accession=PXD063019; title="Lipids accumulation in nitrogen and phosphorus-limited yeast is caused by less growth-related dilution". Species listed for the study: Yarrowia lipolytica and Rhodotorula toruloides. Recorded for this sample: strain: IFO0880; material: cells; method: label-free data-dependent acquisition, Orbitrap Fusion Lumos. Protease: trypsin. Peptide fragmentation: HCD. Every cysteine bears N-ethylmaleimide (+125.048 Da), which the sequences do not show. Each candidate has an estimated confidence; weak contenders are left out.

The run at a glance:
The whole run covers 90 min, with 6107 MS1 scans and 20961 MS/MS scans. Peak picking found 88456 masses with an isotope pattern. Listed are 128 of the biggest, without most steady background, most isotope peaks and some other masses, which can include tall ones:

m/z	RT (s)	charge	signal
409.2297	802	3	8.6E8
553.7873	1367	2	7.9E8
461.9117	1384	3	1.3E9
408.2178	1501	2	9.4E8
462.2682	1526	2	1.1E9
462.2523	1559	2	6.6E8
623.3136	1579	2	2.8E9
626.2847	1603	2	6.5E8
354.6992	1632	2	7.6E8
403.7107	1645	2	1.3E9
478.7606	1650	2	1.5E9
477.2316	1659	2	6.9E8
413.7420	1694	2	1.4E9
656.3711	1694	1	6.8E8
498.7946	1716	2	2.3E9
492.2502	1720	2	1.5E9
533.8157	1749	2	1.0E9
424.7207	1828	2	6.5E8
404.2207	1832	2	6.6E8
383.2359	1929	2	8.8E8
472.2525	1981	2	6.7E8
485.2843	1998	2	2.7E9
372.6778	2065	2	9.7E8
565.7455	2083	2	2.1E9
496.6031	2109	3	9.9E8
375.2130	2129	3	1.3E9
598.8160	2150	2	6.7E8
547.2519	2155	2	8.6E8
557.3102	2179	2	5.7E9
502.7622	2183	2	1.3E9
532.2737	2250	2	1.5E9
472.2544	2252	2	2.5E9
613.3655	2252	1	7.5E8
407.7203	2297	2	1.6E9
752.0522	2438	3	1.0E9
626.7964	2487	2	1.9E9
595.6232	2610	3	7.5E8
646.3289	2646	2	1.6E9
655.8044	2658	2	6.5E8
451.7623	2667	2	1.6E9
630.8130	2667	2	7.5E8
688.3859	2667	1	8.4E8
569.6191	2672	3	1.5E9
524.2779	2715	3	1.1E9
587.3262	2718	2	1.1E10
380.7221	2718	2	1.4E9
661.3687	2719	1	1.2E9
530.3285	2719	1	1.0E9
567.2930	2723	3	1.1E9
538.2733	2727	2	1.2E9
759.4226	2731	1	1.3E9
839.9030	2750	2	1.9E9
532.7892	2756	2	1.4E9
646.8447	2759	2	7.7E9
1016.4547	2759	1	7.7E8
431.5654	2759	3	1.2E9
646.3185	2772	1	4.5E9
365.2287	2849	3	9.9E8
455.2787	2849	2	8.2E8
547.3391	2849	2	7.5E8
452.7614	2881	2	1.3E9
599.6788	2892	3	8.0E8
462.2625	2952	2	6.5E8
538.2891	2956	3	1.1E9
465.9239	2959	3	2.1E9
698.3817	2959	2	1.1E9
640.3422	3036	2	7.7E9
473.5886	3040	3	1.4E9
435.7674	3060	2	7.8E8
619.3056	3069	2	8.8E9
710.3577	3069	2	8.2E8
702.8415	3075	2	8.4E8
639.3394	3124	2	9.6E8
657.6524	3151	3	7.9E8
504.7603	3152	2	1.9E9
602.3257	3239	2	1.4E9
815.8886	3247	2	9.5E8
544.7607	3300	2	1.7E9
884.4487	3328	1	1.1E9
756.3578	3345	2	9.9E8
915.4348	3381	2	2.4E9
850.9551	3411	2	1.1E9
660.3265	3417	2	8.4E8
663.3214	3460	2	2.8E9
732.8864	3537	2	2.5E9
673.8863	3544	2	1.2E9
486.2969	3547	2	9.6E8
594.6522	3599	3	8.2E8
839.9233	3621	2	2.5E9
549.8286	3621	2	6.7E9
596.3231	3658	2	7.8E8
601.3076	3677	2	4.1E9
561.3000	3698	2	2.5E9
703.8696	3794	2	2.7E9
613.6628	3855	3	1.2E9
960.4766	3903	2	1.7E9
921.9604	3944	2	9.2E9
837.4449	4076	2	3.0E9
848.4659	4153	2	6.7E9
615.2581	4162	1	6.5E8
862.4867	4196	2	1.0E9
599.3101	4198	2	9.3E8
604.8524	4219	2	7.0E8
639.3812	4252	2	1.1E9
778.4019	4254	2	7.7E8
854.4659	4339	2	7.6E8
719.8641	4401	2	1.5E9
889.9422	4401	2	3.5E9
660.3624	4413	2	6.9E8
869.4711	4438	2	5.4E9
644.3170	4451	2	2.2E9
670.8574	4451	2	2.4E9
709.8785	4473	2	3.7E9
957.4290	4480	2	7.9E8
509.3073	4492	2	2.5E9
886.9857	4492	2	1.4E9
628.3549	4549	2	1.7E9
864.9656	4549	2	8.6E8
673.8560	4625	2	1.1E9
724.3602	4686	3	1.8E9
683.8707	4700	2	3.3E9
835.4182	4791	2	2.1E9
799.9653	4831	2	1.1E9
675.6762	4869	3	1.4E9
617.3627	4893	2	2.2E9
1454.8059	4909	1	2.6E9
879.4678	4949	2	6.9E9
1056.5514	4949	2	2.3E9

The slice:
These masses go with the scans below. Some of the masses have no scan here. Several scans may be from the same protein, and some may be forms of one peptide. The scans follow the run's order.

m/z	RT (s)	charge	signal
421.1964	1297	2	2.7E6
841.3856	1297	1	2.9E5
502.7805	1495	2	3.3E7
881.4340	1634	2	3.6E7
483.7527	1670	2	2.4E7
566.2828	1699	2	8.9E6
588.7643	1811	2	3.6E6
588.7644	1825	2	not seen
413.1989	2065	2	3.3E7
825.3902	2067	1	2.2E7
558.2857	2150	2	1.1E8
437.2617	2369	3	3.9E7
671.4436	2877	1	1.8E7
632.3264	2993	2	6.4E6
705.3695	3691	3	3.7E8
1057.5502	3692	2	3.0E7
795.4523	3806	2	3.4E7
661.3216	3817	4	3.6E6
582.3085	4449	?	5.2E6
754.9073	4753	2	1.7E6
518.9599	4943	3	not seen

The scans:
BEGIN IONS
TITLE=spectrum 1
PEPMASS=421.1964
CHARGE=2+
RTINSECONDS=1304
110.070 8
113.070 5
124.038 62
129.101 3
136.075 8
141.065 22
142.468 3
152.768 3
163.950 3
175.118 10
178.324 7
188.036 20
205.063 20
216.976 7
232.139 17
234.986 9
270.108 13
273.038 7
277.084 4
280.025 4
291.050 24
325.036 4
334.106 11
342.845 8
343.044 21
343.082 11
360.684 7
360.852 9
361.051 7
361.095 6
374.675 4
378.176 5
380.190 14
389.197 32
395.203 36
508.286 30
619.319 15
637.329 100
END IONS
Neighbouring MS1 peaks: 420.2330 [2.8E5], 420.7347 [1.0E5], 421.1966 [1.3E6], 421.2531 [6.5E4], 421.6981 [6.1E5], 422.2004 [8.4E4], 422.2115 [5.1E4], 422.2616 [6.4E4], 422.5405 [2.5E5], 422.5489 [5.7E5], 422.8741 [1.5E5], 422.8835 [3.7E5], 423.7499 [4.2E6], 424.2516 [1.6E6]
Marked peaks:
- 136.075: imm. Y
- 141.065: b2-CH4SO
- 175.118: y1
- 205.063: b2
- 232.139: y2
- 270.108: b3-CH4SO
- 277.084: M(+15.99)E internal
- 334.106: b3
- 378.176: y3-NH3
- 389.197: precursor-CH4SO++
- 395.203: y3
- 508.286: y4
- 619.319: y5-H2O
- 637.329: y5
Suggested sequence: GM(+15.99)ELYGR [high, 99%]

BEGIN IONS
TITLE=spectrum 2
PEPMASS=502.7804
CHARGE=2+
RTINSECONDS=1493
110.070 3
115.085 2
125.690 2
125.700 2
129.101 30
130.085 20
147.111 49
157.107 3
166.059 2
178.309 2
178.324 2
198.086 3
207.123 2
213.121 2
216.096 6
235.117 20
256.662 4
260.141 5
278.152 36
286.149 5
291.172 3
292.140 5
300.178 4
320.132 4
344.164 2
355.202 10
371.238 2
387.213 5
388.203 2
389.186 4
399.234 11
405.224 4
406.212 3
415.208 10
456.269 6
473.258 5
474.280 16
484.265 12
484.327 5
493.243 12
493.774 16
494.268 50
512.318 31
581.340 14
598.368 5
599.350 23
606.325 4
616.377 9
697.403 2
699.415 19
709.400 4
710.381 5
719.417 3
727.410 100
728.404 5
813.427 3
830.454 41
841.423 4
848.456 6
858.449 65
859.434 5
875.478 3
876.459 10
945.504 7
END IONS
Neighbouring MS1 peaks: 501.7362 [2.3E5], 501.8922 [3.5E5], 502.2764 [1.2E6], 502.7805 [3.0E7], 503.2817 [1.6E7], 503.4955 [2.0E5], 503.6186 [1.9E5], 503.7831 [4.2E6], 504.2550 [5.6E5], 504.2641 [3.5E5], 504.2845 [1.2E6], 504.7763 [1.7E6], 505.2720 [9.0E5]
Marked peaks:
- 129.101: y1-H2O
- 130.085: y1-NH3
- 147.111: y1
- 198.086: SQ-H2O internal
- 216.096: SQ internal
- 256.662: b4++
- 260.141: y2-H2O
- 278.152: y2
- 286.149: b2
- 291.172: b5-H2O++
- 300.178: b5++
- 355.202: b6-H2O++
- 371.238: a3
- 388.203: y3-H2O
- 389.186: y3-NH3
- 399.234: b3
- 406.212: y3
- 484.327: a4
- 493.243: y4
- 493.774: precursor-H2O++
- 494.268: precursor-NH3++
- 512.318: b4
- 581.340: b5-H2O
- 599.350: b5
- 606.325: y5
- 699.415: a6
- 709.400: b6-H2O
- 710.381: b6-NH3
- 719.417: y6
- 727.410: b6
- 830.454: y7-H2O
- 841.423: b7-NH3
- 848.456: y7
- 858.449: b7
Suggested sequence: REIISQMK [high, 99%]

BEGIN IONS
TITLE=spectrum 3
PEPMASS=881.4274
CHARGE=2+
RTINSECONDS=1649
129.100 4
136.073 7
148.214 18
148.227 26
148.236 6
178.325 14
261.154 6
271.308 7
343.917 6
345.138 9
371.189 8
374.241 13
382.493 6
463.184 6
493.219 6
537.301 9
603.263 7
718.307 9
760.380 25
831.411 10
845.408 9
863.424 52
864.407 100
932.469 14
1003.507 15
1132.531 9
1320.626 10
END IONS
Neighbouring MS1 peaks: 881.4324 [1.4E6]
Marked peaks:
- 129.100: y1-H2O
- 371.189: b4
- 760.380: y8
- 831.411: y9
- 932.469: y10
- 1003.507: y11
- 1132.531: y12
- 1320.626: y14
Suggested sequence: AVEAASTEATAPSTADAAK [fairly high, 90%]

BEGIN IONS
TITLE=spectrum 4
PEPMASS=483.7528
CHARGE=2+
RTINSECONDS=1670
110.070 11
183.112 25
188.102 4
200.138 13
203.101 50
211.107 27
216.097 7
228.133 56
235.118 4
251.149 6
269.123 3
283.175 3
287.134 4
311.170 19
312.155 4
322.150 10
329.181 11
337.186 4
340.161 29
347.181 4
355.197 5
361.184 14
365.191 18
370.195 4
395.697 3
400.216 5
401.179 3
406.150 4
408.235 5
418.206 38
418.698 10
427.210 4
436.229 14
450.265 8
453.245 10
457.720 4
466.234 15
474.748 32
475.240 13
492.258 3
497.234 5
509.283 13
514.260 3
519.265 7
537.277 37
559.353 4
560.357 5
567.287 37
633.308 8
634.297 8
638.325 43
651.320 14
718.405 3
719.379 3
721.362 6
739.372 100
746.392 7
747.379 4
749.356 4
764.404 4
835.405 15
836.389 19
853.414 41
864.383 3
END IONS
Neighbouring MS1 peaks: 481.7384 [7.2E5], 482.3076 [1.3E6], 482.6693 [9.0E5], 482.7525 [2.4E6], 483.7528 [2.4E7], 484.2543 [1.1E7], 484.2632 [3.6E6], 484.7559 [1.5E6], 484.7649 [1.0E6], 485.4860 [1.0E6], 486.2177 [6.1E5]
Marked peaks:
- 110.070: imm. H
- 188.102: NT-CO internal
- 200.138: a2
- 203.101: y2
- 211.107: b2-NH3
- 216.097: NT internal
- 228.133: b2
- 235.118: HP internal
- 251.149: IH internal
- 269.123: NTA-H2O internal
- 287.134: NTA internal
- 311.170: b3-H2O
- 312.155: b3-NH3
- 322.150: y3-H2O
- 329.181: b3
- 340.161: y3
- 361.184: y7-H2O++
- 365.191: NIH internal
- 400.216: b4
- 401.179: NTAN internal
- 418.206: y8-H2O++
- 418.698: y8-NH3++
- 427.210: y8++
- 436.229: ANIH internal
- 453.245: y4
- 474.748: precursor-H2O++
- 475.240: precursor-NH3++
- 497.234: b5-NH3
- 514.260: b5
- 567.287: y5
- 638.325: y6
- 721.362: y7-H2O
- 739.372: y7
- 746.392: b7-H2O
- 747.379: b7-NH3
- 764.404: b7
- 835.405: y8-H2O
- 836.389: y8-NH3
- 853.414: y8
Suggested sequence: LNTANIHPS [high, 99%]

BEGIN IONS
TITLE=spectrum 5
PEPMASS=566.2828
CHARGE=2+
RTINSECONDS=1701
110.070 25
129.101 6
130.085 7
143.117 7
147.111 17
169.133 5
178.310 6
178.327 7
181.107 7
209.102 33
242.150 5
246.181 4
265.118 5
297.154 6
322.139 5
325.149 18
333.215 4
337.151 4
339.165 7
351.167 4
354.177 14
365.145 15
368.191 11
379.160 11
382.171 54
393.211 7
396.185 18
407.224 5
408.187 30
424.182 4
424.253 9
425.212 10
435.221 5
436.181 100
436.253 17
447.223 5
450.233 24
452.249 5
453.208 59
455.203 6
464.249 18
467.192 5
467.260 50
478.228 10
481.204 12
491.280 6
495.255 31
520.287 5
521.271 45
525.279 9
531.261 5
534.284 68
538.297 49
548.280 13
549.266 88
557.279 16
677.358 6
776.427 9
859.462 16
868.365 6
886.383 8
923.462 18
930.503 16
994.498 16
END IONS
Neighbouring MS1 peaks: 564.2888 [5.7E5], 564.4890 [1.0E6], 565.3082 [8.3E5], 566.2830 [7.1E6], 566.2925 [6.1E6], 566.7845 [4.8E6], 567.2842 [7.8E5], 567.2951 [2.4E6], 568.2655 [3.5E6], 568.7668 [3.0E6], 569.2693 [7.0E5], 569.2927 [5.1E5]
Marked peaks:
- 110.070: imm. H
- 129.101: y1-H2O
- 130.085: y1-NH3
- 147.111: y1
- 181.107: a2
- 209.102: b2
- 246.181: y2
- 333.215: y3
- 455.203: b4
- 491.280: y5
- 534.284: precursor-CH4SO++
- 557.279: precursor-H2O++
- 677.358: y6
- 776.427: y7
- 859.462: y8-CH4SO
- 868.365: b8-H2O
- 886.383: b8
- 923.462: y8
- 930.503: y9-CH4SO
- 994.498: y9
Suggested sequence: HAM(+15.99)VWGTSVK [high, 99%]

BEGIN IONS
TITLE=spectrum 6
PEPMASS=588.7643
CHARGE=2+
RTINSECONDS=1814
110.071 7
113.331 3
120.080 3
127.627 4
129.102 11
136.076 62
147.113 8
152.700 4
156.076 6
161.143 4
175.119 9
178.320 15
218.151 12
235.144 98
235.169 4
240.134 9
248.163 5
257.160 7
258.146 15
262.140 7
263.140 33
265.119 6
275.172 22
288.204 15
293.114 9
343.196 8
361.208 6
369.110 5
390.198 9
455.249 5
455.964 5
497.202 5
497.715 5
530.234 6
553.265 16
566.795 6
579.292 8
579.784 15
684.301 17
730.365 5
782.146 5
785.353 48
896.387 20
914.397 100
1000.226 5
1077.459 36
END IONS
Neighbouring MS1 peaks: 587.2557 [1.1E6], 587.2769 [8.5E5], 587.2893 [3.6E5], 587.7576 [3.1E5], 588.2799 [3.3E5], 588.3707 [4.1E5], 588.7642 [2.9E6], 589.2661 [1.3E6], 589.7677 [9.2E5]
Marked peaks:
- 129.102: y1-H2O
- 136.076: imm. Y
- 147.113: y1
- 235.144: a2
- 257.160: y2-H2O
- 258.146: y2-NH3
- 263.140: b2
- 265.119: YE-CO internal
- 275.172: y2
- 293.114: YE internal
- 390.198: y3
- 530.234: y8-H2O++
- 553.265: y4
- 684.301: y5
- 785.353: y6
- 896.387: y7-H2O
- 914.397: y7
- 1077.459: y8
Suggested sequence: VYETMYDQK [high, 99%]

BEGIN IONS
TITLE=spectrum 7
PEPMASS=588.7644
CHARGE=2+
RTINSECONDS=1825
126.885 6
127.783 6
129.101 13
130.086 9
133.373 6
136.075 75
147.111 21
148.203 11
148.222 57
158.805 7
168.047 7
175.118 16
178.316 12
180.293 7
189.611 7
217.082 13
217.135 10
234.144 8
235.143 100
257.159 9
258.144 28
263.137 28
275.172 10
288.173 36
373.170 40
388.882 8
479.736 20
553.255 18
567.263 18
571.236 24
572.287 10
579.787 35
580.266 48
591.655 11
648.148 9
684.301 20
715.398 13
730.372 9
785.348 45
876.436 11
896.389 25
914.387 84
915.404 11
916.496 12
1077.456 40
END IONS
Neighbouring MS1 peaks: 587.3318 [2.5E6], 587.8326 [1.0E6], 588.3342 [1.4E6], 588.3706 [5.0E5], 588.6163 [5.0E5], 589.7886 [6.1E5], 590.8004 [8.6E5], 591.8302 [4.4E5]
Same precursor as scan 6 and at about the same time. The peaks in common include that scan's b2, y1, y2, y4, y5, y6, y7 and y8.
Marked peaks:
- 129.101: y1-H2O
- 130.086: y1-NH3
- 136.075: imm. Y
- 147.111: y1
- 235.143: a2
- 257.159: y2-H2O
- 258.144: y2-NH3
- 263.137: b2
- 275.172: y2
- 373.170: y3-NH3
- 553.255: y4
- 684.301: y5
- 785.348: y6
- 896.389: y7-H2O
- 914.387: y7
- 1077.456: y8
Suggested sequence: VYETMYDQK [high, 99%]

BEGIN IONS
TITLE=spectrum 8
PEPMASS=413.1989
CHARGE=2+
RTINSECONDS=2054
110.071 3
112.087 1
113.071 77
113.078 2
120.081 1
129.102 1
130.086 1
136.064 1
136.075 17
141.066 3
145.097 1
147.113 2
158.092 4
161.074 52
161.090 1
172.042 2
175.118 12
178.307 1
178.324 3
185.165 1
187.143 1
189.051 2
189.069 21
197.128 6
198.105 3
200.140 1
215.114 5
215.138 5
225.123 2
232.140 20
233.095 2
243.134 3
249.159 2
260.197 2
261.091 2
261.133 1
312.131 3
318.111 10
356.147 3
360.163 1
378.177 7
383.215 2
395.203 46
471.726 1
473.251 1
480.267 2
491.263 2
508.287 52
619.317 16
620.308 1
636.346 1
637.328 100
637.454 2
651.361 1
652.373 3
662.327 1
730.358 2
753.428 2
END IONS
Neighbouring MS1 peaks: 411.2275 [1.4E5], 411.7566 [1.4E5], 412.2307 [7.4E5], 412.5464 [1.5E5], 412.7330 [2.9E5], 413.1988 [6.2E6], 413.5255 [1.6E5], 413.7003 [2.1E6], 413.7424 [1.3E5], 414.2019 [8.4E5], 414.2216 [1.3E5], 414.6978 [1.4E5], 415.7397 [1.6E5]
Relative to scan 1, the neutral mass is about 16.00 Da lighter. The peaks in common include scan 1's y1, y2, y3, y4 and y5. Shifted by that mass: that scan's b2 to 189.069, b3 to 318.111.
Marked peaks:
- 112.087: imm. R-NH3
- 136.075: imm. Y
- 158.092: y1-NH3
- 161.074: a2
- 175.118: y1
- 189.069: b2
- 215.114: y2-NH3
- 215.138: EL-CO internal
- 225.123: EL-H2O internal
- 232.140: y2
- 233.095: ME-CO internal
- 243.134: EL internal
- 261.091: ME internal
- 318.111: b3
- 378.177: y3-NH3
- 395.203: y3
- 491.263: y4-NH3
- 508.287: y4
- 619.317: y5-H2O
- 620.308: y5-NH3
- 637.328: y5
Suggested sequence: GMELYGR [high, 99%]

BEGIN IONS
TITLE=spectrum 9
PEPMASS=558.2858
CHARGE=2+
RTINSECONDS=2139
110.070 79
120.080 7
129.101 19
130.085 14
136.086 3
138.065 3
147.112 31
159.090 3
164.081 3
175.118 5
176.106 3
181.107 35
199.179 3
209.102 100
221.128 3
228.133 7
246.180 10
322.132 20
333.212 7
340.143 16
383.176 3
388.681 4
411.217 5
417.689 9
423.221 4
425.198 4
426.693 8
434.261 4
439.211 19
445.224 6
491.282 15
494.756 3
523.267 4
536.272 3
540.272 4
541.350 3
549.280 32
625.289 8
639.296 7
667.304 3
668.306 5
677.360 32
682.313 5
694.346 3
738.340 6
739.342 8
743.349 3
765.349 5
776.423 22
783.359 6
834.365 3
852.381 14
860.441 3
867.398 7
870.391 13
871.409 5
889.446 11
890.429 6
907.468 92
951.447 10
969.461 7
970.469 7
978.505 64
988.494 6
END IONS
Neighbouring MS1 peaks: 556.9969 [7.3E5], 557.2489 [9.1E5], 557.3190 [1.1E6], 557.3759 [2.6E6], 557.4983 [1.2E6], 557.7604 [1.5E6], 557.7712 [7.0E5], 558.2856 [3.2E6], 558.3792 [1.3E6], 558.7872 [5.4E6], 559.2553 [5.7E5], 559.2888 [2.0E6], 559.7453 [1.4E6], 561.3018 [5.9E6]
Relative to scan 5, the neutral mass is about 15.99 Da lighter. Shared peaks include that scan's b2, y1, y2, y3, y5, y6 and y7. Shifted by that mass: scan 5's b4 to 439.211, b8 to 870.391, y8 to 907.468, y9 to 978.505.
Marked peaks:
- 110.070: imm. H
- 129.101: y1-H2O
- 130.085: y1-NH3
- 147.112: y1
- 159.090: imm. W
- 181.107: a2
- 209.102: b2
- 246.180: y2
- 322.132: b3-H2O
- 333.212: y3
- 340.143: b3
- 383.176: b7-H2O++
- 411.217: a4
- 426.693: b8-H2O++
- 434.261: y4
- 439.211: b4
- 491.282: y5
- 549.280: precursor-H2O++
- 625.289: b5
- 677.360: y6
- 682.313: b6
- 765.349: b7-H2O
- 776.423: y7
- 783.359: b7
- 852.381: b8-H2O
- 870.391: b8
- 907.468: y8
- 951.447: b9-H2O
- 969.461: b9
- 970.469: b9 iso1
- 978.505: y9
Suggested sequence: HAMVWGTSVK [high, 99%]

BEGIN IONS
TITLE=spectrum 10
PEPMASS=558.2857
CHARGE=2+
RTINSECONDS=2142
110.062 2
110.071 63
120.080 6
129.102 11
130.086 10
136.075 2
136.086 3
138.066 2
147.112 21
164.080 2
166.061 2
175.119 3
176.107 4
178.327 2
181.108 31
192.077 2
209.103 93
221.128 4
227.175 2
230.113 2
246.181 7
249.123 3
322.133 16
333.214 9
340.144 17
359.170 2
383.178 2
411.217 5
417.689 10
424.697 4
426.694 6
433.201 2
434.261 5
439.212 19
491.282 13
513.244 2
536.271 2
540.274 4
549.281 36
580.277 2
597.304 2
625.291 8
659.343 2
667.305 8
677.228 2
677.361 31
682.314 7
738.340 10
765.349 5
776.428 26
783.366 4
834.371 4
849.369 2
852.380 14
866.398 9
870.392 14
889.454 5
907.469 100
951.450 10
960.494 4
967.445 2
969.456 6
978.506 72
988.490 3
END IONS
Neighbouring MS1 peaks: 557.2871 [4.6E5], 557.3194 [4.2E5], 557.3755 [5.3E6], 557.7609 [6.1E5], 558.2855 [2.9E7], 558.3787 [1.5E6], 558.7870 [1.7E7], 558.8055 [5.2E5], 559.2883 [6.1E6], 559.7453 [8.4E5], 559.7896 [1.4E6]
Same precursor as scan 9 and at about the same time. The peaks in common include that scan's y2, y3, y4, y5, y6, y7, y8 and y9.
Marked peaks:
- 110.071: imm. H
- 129.102: y1-H2O
- 130.086: y1-NH3
- 147.112: y1
- 181.108: a2
- 209.103: b2
- 246.181: y2
- 322.133: b3-H2O
- 333.214: y3
- 340.144: b3
- 383.178: b7-H2O++
- 411.217: a4
- 426.694: b8-H2O++
- 434.261: y4
- 439.212: b4
- 491.282: y5
- 549.281: precursor-H2O++
- 625.291: b5
- 677.361: y6
- 682.314: b6
- 765.349: b7-H2O
- 776.428: y7
- 783.366: b7
- 852.380: b8-H2O
- 870.392: b8
- 889.454: y8-H2O
- 907.469: y8
- 951.450: b9-H2O
- 960.494: y9-H2O
- 969.456: b9
- 978.506: y9
Suggested sequence: HAMVWGTSVK [high, 99%]

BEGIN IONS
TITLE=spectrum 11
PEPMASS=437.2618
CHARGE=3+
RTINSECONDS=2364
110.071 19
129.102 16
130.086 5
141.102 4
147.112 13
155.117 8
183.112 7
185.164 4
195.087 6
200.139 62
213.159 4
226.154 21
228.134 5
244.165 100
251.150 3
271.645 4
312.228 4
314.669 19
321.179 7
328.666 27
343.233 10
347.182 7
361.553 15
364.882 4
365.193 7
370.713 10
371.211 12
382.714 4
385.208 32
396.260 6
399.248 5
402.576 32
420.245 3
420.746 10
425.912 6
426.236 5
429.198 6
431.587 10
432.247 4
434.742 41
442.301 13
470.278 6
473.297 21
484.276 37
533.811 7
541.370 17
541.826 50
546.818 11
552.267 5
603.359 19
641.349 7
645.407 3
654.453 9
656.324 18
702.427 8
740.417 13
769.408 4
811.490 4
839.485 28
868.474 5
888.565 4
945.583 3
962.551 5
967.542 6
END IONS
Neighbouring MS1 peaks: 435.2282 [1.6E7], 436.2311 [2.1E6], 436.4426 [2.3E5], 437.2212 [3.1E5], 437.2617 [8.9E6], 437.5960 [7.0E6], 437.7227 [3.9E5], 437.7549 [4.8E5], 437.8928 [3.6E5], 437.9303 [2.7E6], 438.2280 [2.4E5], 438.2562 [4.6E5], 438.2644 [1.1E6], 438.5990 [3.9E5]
Marked peaks:
- 110.071: imm. H
- 129.102: y1-H2O
- 130.086: y1-NH3
- 147.112: y1
- 185.164: LV-CO internal
- 195.087: HG internal
- 200.139: a2
- 213.159: LV internal
- 226.154: y2-H2O
- 228.134: b2
- 244.165: y2
- 251.150: IH internal
- 312.228: LVV internal
- 328.666: b6++
- 343.233: y3
- 347.182: b3-H2O
- 361.553: y10+++
- 365.193: b3
- 385.208: b7++
- 396.260: y7++
- 399.248: y11+++
- 429.198: HGPH internal
- 431.587: precursor-NH3+++
- 434.742: b8++
- 442.301: y4
- 473.297: y9++
- 484.276: b9++
- 533.811: b10++
- 541.370: y5
- 541.826: y10++
- 645.407: PHLVVV internal
- 654.453: y6
- 656.324: b6
- 769.408: b7
- 868.474: b8
- 888.565: y8
- 945.583: y9
- 967.542: b9
Suggested sequence: NIHGPHLVVVPK [high, 99%]

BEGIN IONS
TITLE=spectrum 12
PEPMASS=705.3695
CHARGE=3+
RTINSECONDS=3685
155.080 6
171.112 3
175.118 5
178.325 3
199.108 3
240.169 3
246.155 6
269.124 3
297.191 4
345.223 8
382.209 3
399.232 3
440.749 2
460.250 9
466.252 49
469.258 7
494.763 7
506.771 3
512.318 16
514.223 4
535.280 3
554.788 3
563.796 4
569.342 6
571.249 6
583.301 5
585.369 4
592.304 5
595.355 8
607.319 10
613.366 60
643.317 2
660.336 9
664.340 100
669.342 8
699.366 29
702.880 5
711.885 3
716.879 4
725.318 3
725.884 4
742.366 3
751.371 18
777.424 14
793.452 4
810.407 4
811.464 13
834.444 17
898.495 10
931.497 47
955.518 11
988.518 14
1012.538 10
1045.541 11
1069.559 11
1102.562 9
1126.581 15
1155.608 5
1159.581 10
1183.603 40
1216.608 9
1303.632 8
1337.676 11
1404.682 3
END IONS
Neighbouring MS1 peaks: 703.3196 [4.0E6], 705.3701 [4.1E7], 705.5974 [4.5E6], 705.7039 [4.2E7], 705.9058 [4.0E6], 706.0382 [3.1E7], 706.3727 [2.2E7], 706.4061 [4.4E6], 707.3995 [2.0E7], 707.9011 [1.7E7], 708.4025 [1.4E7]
Marked peaks:
- 155.080: GP internal
- 171.112: GI internal
- 175.118: y1
- 199.108: TP internal
- 246.155: y2
- 269.124: b2-NH3
- 345.223: y3
- 382.209: b3-NH3
- 399.232: b3
- 440.749: b8-H2O++
- 460.250: y4
- 466.252: y9++
- 469.258: b9-H2O++
- 494.763: y10++
- 506.771: b10++
- 512.318: b4
- 535.280: b11++
- 554.788: b12-H2O++
- 563.796: b12++
- 583.301: b13-H2O++
- 585.369: a5
- 592.304: b13++
- 595.355: b5-H2O
- 607.319: y5
- 613.366: b5
- 643.317: y15-H2O++
- 660.336: b15-H2O++
- 664.340: y6
- 669.342: b15++
- 699.366: precursor-H2O+++
- 716.879: b16-H2O++
- 725.884: b16++
- 742.366: y17-H2O++
- 751.371: y17++
- 777.424: y7
- 793.452: b7-H2O
- 811.464: b7
- 834.444: y8
- 898.495: b8
- 931.497: y9
- 955.518: b9
- 988.518: y10
- 1012.538: b10
- 1045.541: y11
- 1069.559: b11
- 1102.562: y12
- 1126.581: b12
- 1155.608: a13
- 1159.581: y13
- 1183.603: b13
- 1216.608: y14
- 1303.632: y15
- 1337.676: b15
- 1404.682: y16
Suggested sequence: RELLTPTSGGGGGPGIGFDVAR [high, 99%]

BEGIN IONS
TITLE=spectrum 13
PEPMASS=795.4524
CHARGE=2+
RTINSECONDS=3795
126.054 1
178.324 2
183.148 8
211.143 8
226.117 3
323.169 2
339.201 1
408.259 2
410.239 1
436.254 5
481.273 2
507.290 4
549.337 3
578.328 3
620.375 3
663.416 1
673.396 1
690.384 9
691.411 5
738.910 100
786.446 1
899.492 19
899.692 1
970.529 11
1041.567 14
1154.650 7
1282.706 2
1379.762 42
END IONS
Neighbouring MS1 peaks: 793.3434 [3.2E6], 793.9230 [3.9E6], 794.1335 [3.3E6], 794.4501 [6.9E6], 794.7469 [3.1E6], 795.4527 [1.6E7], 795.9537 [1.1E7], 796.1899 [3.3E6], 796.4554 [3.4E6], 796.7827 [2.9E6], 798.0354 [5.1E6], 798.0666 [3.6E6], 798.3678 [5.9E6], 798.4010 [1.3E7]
Marked peaks:
- 183.148: a2
- 211.143: b2
- 226.117: PQ internal
- 323.169: PPQ internal
- 339.201: PQL internal
- 408.259: a4
- 410.239: PQLA internal
- 436.254: b4
- 481.273: PQLAA internal
- 507.290: PPQLA internal
- 549.337: b5
- 578.328: PPQLAA internal
- 620.375: b6
- 663.416: a7
- 673.396: y6
- 690.384: y13++
- 691.411: b7
- 738.910: y14++
- 786.446: precursor-H2O++
- 899.492: y8
- 970.529: y9
- 1041.567: y10
- 1154.650: y11
- 1282.706: y12
- 1379.762: y13
Suggested sequence: IPPQLAAPELVQTGR [high, 99%]

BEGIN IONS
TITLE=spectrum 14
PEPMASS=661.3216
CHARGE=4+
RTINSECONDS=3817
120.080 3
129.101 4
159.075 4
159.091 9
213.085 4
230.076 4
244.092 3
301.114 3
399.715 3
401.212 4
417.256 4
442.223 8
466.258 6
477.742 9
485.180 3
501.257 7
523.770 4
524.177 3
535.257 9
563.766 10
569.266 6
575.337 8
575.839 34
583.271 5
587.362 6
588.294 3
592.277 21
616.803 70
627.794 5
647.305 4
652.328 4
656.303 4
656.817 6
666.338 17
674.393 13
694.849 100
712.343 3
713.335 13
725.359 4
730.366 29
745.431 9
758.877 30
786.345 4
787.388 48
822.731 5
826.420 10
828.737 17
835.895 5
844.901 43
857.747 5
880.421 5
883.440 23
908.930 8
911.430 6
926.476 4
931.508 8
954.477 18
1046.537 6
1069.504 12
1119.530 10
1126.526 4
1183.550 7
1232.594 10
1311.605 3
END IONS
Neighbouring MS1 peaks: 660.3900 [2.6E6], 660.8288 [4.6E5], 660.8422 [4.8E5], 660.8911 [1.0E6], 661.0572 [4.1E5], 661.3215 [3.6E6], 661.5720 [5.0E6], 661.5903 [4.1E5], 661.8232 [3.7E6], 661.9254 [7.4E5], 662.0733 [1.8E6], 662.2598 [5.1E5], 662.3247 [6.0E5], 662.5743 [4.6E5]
Marked peaks:
- 129.101: y1-H2O
- 159.075: b2
- 159.091: imm. W
- 213.085: PD internal
- 230.076: DGG internal
- 244.092: GAD internal
- 301.114: GADG internal
- 417.256: y4
- 442.223: b8++
- 466.258: y9++
- 477.742: b9++
- 501.257: b4
- 523.770: y10++
- 535.257: b10++
- 563.766: b11++
- 583.271: b12-H2O++
- 587.362: y6
- 588.294: y11++
- 592.277: b12++
- 616.803: y12++
- 627.794: b13++
- 647.305: b14-H2O++
- 656.303: b14++
- 656.817: precursor-H2O++++
- 666.338: y13++
- 674.393: y7
- 694.849: y14++
- 713.335: b6
- 730.366: y15++
- 745.431: y8
- 758.877: y16++
- 787.388: y17++
- 826.420: b7
- 828.737: y25+++
- 835.895: y18-H2O++
- 844.901: y18++
- 857.747: y26+++
- 880.421: y19++
- 883.440: b8
- 908.930: y20++
- 926.476: a9
- 931.508: y9
- 954.477: b9
- 1046.537: y10
- 1069.504: b10
- 1126.526: b11
- 1183.550: b12
- 1232.594: y12
- 1311.605: b14
Suggested sequence: ASWRPDLGADGGAGVGEDWASGLGGRK [high, 99%]

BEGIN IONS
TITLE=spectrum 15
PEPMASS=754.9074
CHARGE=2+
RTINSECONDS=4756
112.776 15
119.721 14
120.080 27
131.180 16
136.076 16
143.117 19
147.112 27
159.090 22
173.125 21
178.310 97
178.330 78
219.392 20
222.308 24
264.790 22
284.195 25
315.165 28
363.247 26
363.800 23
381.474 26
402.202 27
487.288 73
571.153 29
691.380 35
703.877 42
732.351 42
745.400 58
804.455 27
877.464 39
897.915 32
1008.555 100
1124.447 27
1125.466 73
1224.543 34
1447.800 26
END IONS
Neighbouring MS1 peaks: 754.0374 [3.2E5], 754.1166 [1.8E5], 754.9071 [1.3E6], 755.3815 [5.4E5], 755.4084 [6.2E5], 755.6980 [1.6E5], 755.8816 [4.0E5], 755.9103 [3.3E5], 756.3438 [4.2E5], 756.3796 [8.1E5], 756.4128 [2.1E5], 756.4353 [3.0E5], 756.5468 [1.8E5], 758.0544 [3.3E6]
Marked peaks:
- 120.080: imm. F
- 147.112: y1
- 315.165: b4
- 402.202: b5
- 487.288: y5
- 691.380: y7
- 804.455: y8
- 1008.555: y10
Suggested sequence: SGVASVGFIGFPSVGK [fairly high, 90%]

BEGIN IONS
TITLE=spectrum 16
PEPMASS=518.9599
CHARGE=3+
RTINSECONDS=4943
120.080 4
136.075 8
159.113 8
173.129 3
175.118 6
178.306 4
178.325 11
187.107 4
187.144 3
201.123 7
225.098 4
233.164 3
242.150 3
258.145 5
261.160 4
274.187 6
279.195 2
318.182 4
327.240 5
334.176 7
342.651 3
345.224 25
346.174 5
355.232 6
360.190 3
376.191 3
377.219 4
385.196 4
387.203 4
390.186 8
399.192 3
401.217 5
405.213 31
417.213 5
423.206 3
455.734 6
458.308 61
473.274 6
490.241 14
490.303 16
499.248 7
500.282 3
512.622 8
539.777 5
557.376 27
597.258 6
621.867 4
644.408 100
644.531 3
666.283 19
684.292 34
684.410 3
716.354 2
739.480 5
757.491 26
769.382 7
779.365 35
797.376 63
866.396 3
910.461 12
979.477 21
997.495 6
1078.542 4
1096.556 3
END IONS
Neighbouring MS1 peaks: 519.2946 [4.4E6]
Marked peaks:
- 159.113: SV-CO internal
- 173.129: IS-CO internal
- 175.118: y1
- 187.107: SV internal
- 201.123: IS internal
- 225.098: b2
- 258.145: GIS internal
- 274.187: y2
- 279.195: y5++
- 342.651: b7++
- 345.224: y3
- 390.186: b8-H2O++
- 399.192: b8++
- 455.734: b9++
- 458.308: y4
- 490.241: b10-H2O++
- 499.248: b10++
- 512.622: precursor-H2O+++
- 539.777: b11-H2O++
- 557.376: y5
- 597.258: b6
- 644.408: y6
- 666.283: b7-H2O
- 684.292: b7
- 739.480: y7-H2O
- 757.491: y7
- 769.382: a8
- 779.365: b8-H2O
- 797.376: b8
- 910.461: b9
- 979.477: b10-H2O
- 997.495: b10
- 1078.542: b11-H2O
- 1096.556: b11
Suggested sequence: SHGISDSLLSVLAVR selected as M+1 [high, 99%]

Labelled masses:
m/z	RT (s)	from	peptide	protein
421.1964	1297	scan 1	GM(+15.99)ELYGR	BY PROTMAP: gi|472584647|gb|EMS22233.1| chromatin remodelling complex ATPase chain ISW1 [Rhodosporidium toruloides NP11] gi|647399247|emb|CDR43812.1| RHTO0S08e06172g1_1 [Rhodosporidium toruloides] (A0A0K3CEV6)
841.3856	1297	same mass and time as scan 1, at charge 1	GM(+15.99)ELYGR	BY PROTMAP: gi|472584647|gb|EMS22233.1| chromatin remodelling complex ATPase chain ISW1 [Rhodosporidium toruloides NP11] gi|647399247|emb|CDR43812.1| RHTO0S08e06172g1_1 [Rhodosporidium toruloides] (A0A0K3CEV6)
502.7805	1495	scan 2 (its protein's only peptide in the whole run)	REIISQMK	Mitochondrial import inner membrane translocase subunit TIM22 (A0A061B541) (rests on one peptide)
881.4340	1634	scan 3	AVEAASTEATAPSTADAAK	BY PROTMAP: gi|472584647|gb|EMS22233.1| chromatin remodelling complex ATPase chain ISW1 [Rhodosporidium toruloides NP11] gi|647399247|emb|CDR43812.1| RHTO0S08e06172g1_1 [Rhodosporidium toruloides] (A0A0K3CEV6)
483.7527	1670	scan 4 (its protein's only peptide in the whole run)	LNTANIHPS	Translation initiation factor eIF2B subunit delta (A0A061AKJ0) (rests on one peptide)
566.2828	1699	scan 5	HAM(+15.99)VWGTSVK	Cytoplasm protein (A0A2S9ZVS0)
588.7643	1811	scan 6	VYETMYDQK	L-ornithine N(5)-monooxygenase [NAD(P)H] (A0A0K3CPW6)
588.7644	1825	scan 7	VYETMYDQK	L-ornithine N(5)-monooxygenase [NAD(P)H] (A0A0K3CPW6)
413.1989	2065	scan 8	GMELYGR	BY PROTMAP: gi|472584647|gb|EMS22233.1| chromatin remodelling complex ATPase chain ISW1 [Rhodosporidium toruloides NP11] gi|647399247|emb|CDR43812.1| RHTO0S08e06172g1_1 [Rhodosporidium toruloides] (A0A0K3CEV6)
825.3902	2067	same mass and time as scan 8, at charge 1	GMELYGR	BY PROTMAP: gi|472584647|gb|EMS22233.1| chromatin remodelling complex ATPase chain ISW1 [Rhodosporidium toruloides NP11] gi|647399247|emb|CDR43812.1| RHTO0S08e06172g1_1 [Rhodosporidium toruloides] (A0A0K3CEV6)
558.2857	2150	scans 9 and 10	HAMVWGTSVK	Cytoplasm protein (A0A2S9ZVS0)
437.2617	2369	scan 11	NIHGPHLVVVPK	BY PROTMAP: gi|472584647|gb|EMS22233.1| chromatin remodelling complex ATPase chain ISW1 [Rhodosporidium toruloides NP11] gi|647399247|emb|CDR43812.1| RHTO0S08e06172g1_1 [Rhodosporidium toruloides] (A0A0K3CEV6)
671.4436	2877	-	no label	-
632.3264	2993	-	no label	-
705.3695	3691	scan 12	RELLTPTSGGGGGPGIGFDVAR	Cytoplasm protein (A0A2S9ZVS0)
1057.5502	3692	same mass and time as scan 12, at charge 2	RELLTPTSGGGGGPGIGFDVAR	Cytoplasm protein (A0A2S9ZVS0)
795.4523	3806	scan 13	IPPQLAAPELVQTGR	L-ornithine N(5)-monooxygenase [NAD(P)H] (A0A0K3CPW6)
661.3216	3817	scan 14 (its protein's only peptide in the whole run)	ASWRPDLGADGGAGVGEDWASGLGGRK	Translation initiation factor eIF2B subunit gamma (A0A0K3CAC8) (rests on one peptide)
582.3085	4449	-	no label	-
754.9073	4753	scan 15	SGVASVGFIGFPSVGK	Cytoplasm protein (A0A2S9ZVS0)
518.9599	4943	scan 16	SHGISDSLLSVLAVR selected as M+1	L-ornithine N(5)-monooxygenase [NAD(P)H] (A0A0K3CPW6)

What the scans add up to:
- Scans 1, 3, 8 and 11: 3 peptides of BY PROTMAP: gi|472584647|gb|EMS22233.1| chromatin remodelling complex ATPase chain ISW1 [Rhodosporidium toruloides NP11] gi|647399247|emb|CDR43812.1| RHTO0S08e06172g1_1 [Rhodosporidium toruloides] (FGENESH: predicted gene_5.508, A0A0K3CEV6). These scans cover residues 254-265, 406-424 and 923-929 of its 1156 residues.
- Scans 5, 9, 10, 12 and 15: 3 peptides of Cytoplasm protein (AAT19DRAFT_11861, A0A2S9ZVS0). These scans cover residues 42-79 and 338-347 of its 371 residues.
- Scans 6, 7, 13 and 16: 3 peptides of L-ornithine N(5)-monooxygenase [NAD(P)H] (FGENESH: predicted gene_15.170, A0A0K3CPW6). These scans cover residues 227-241, 365-373 and 603-617 of its 635 residues.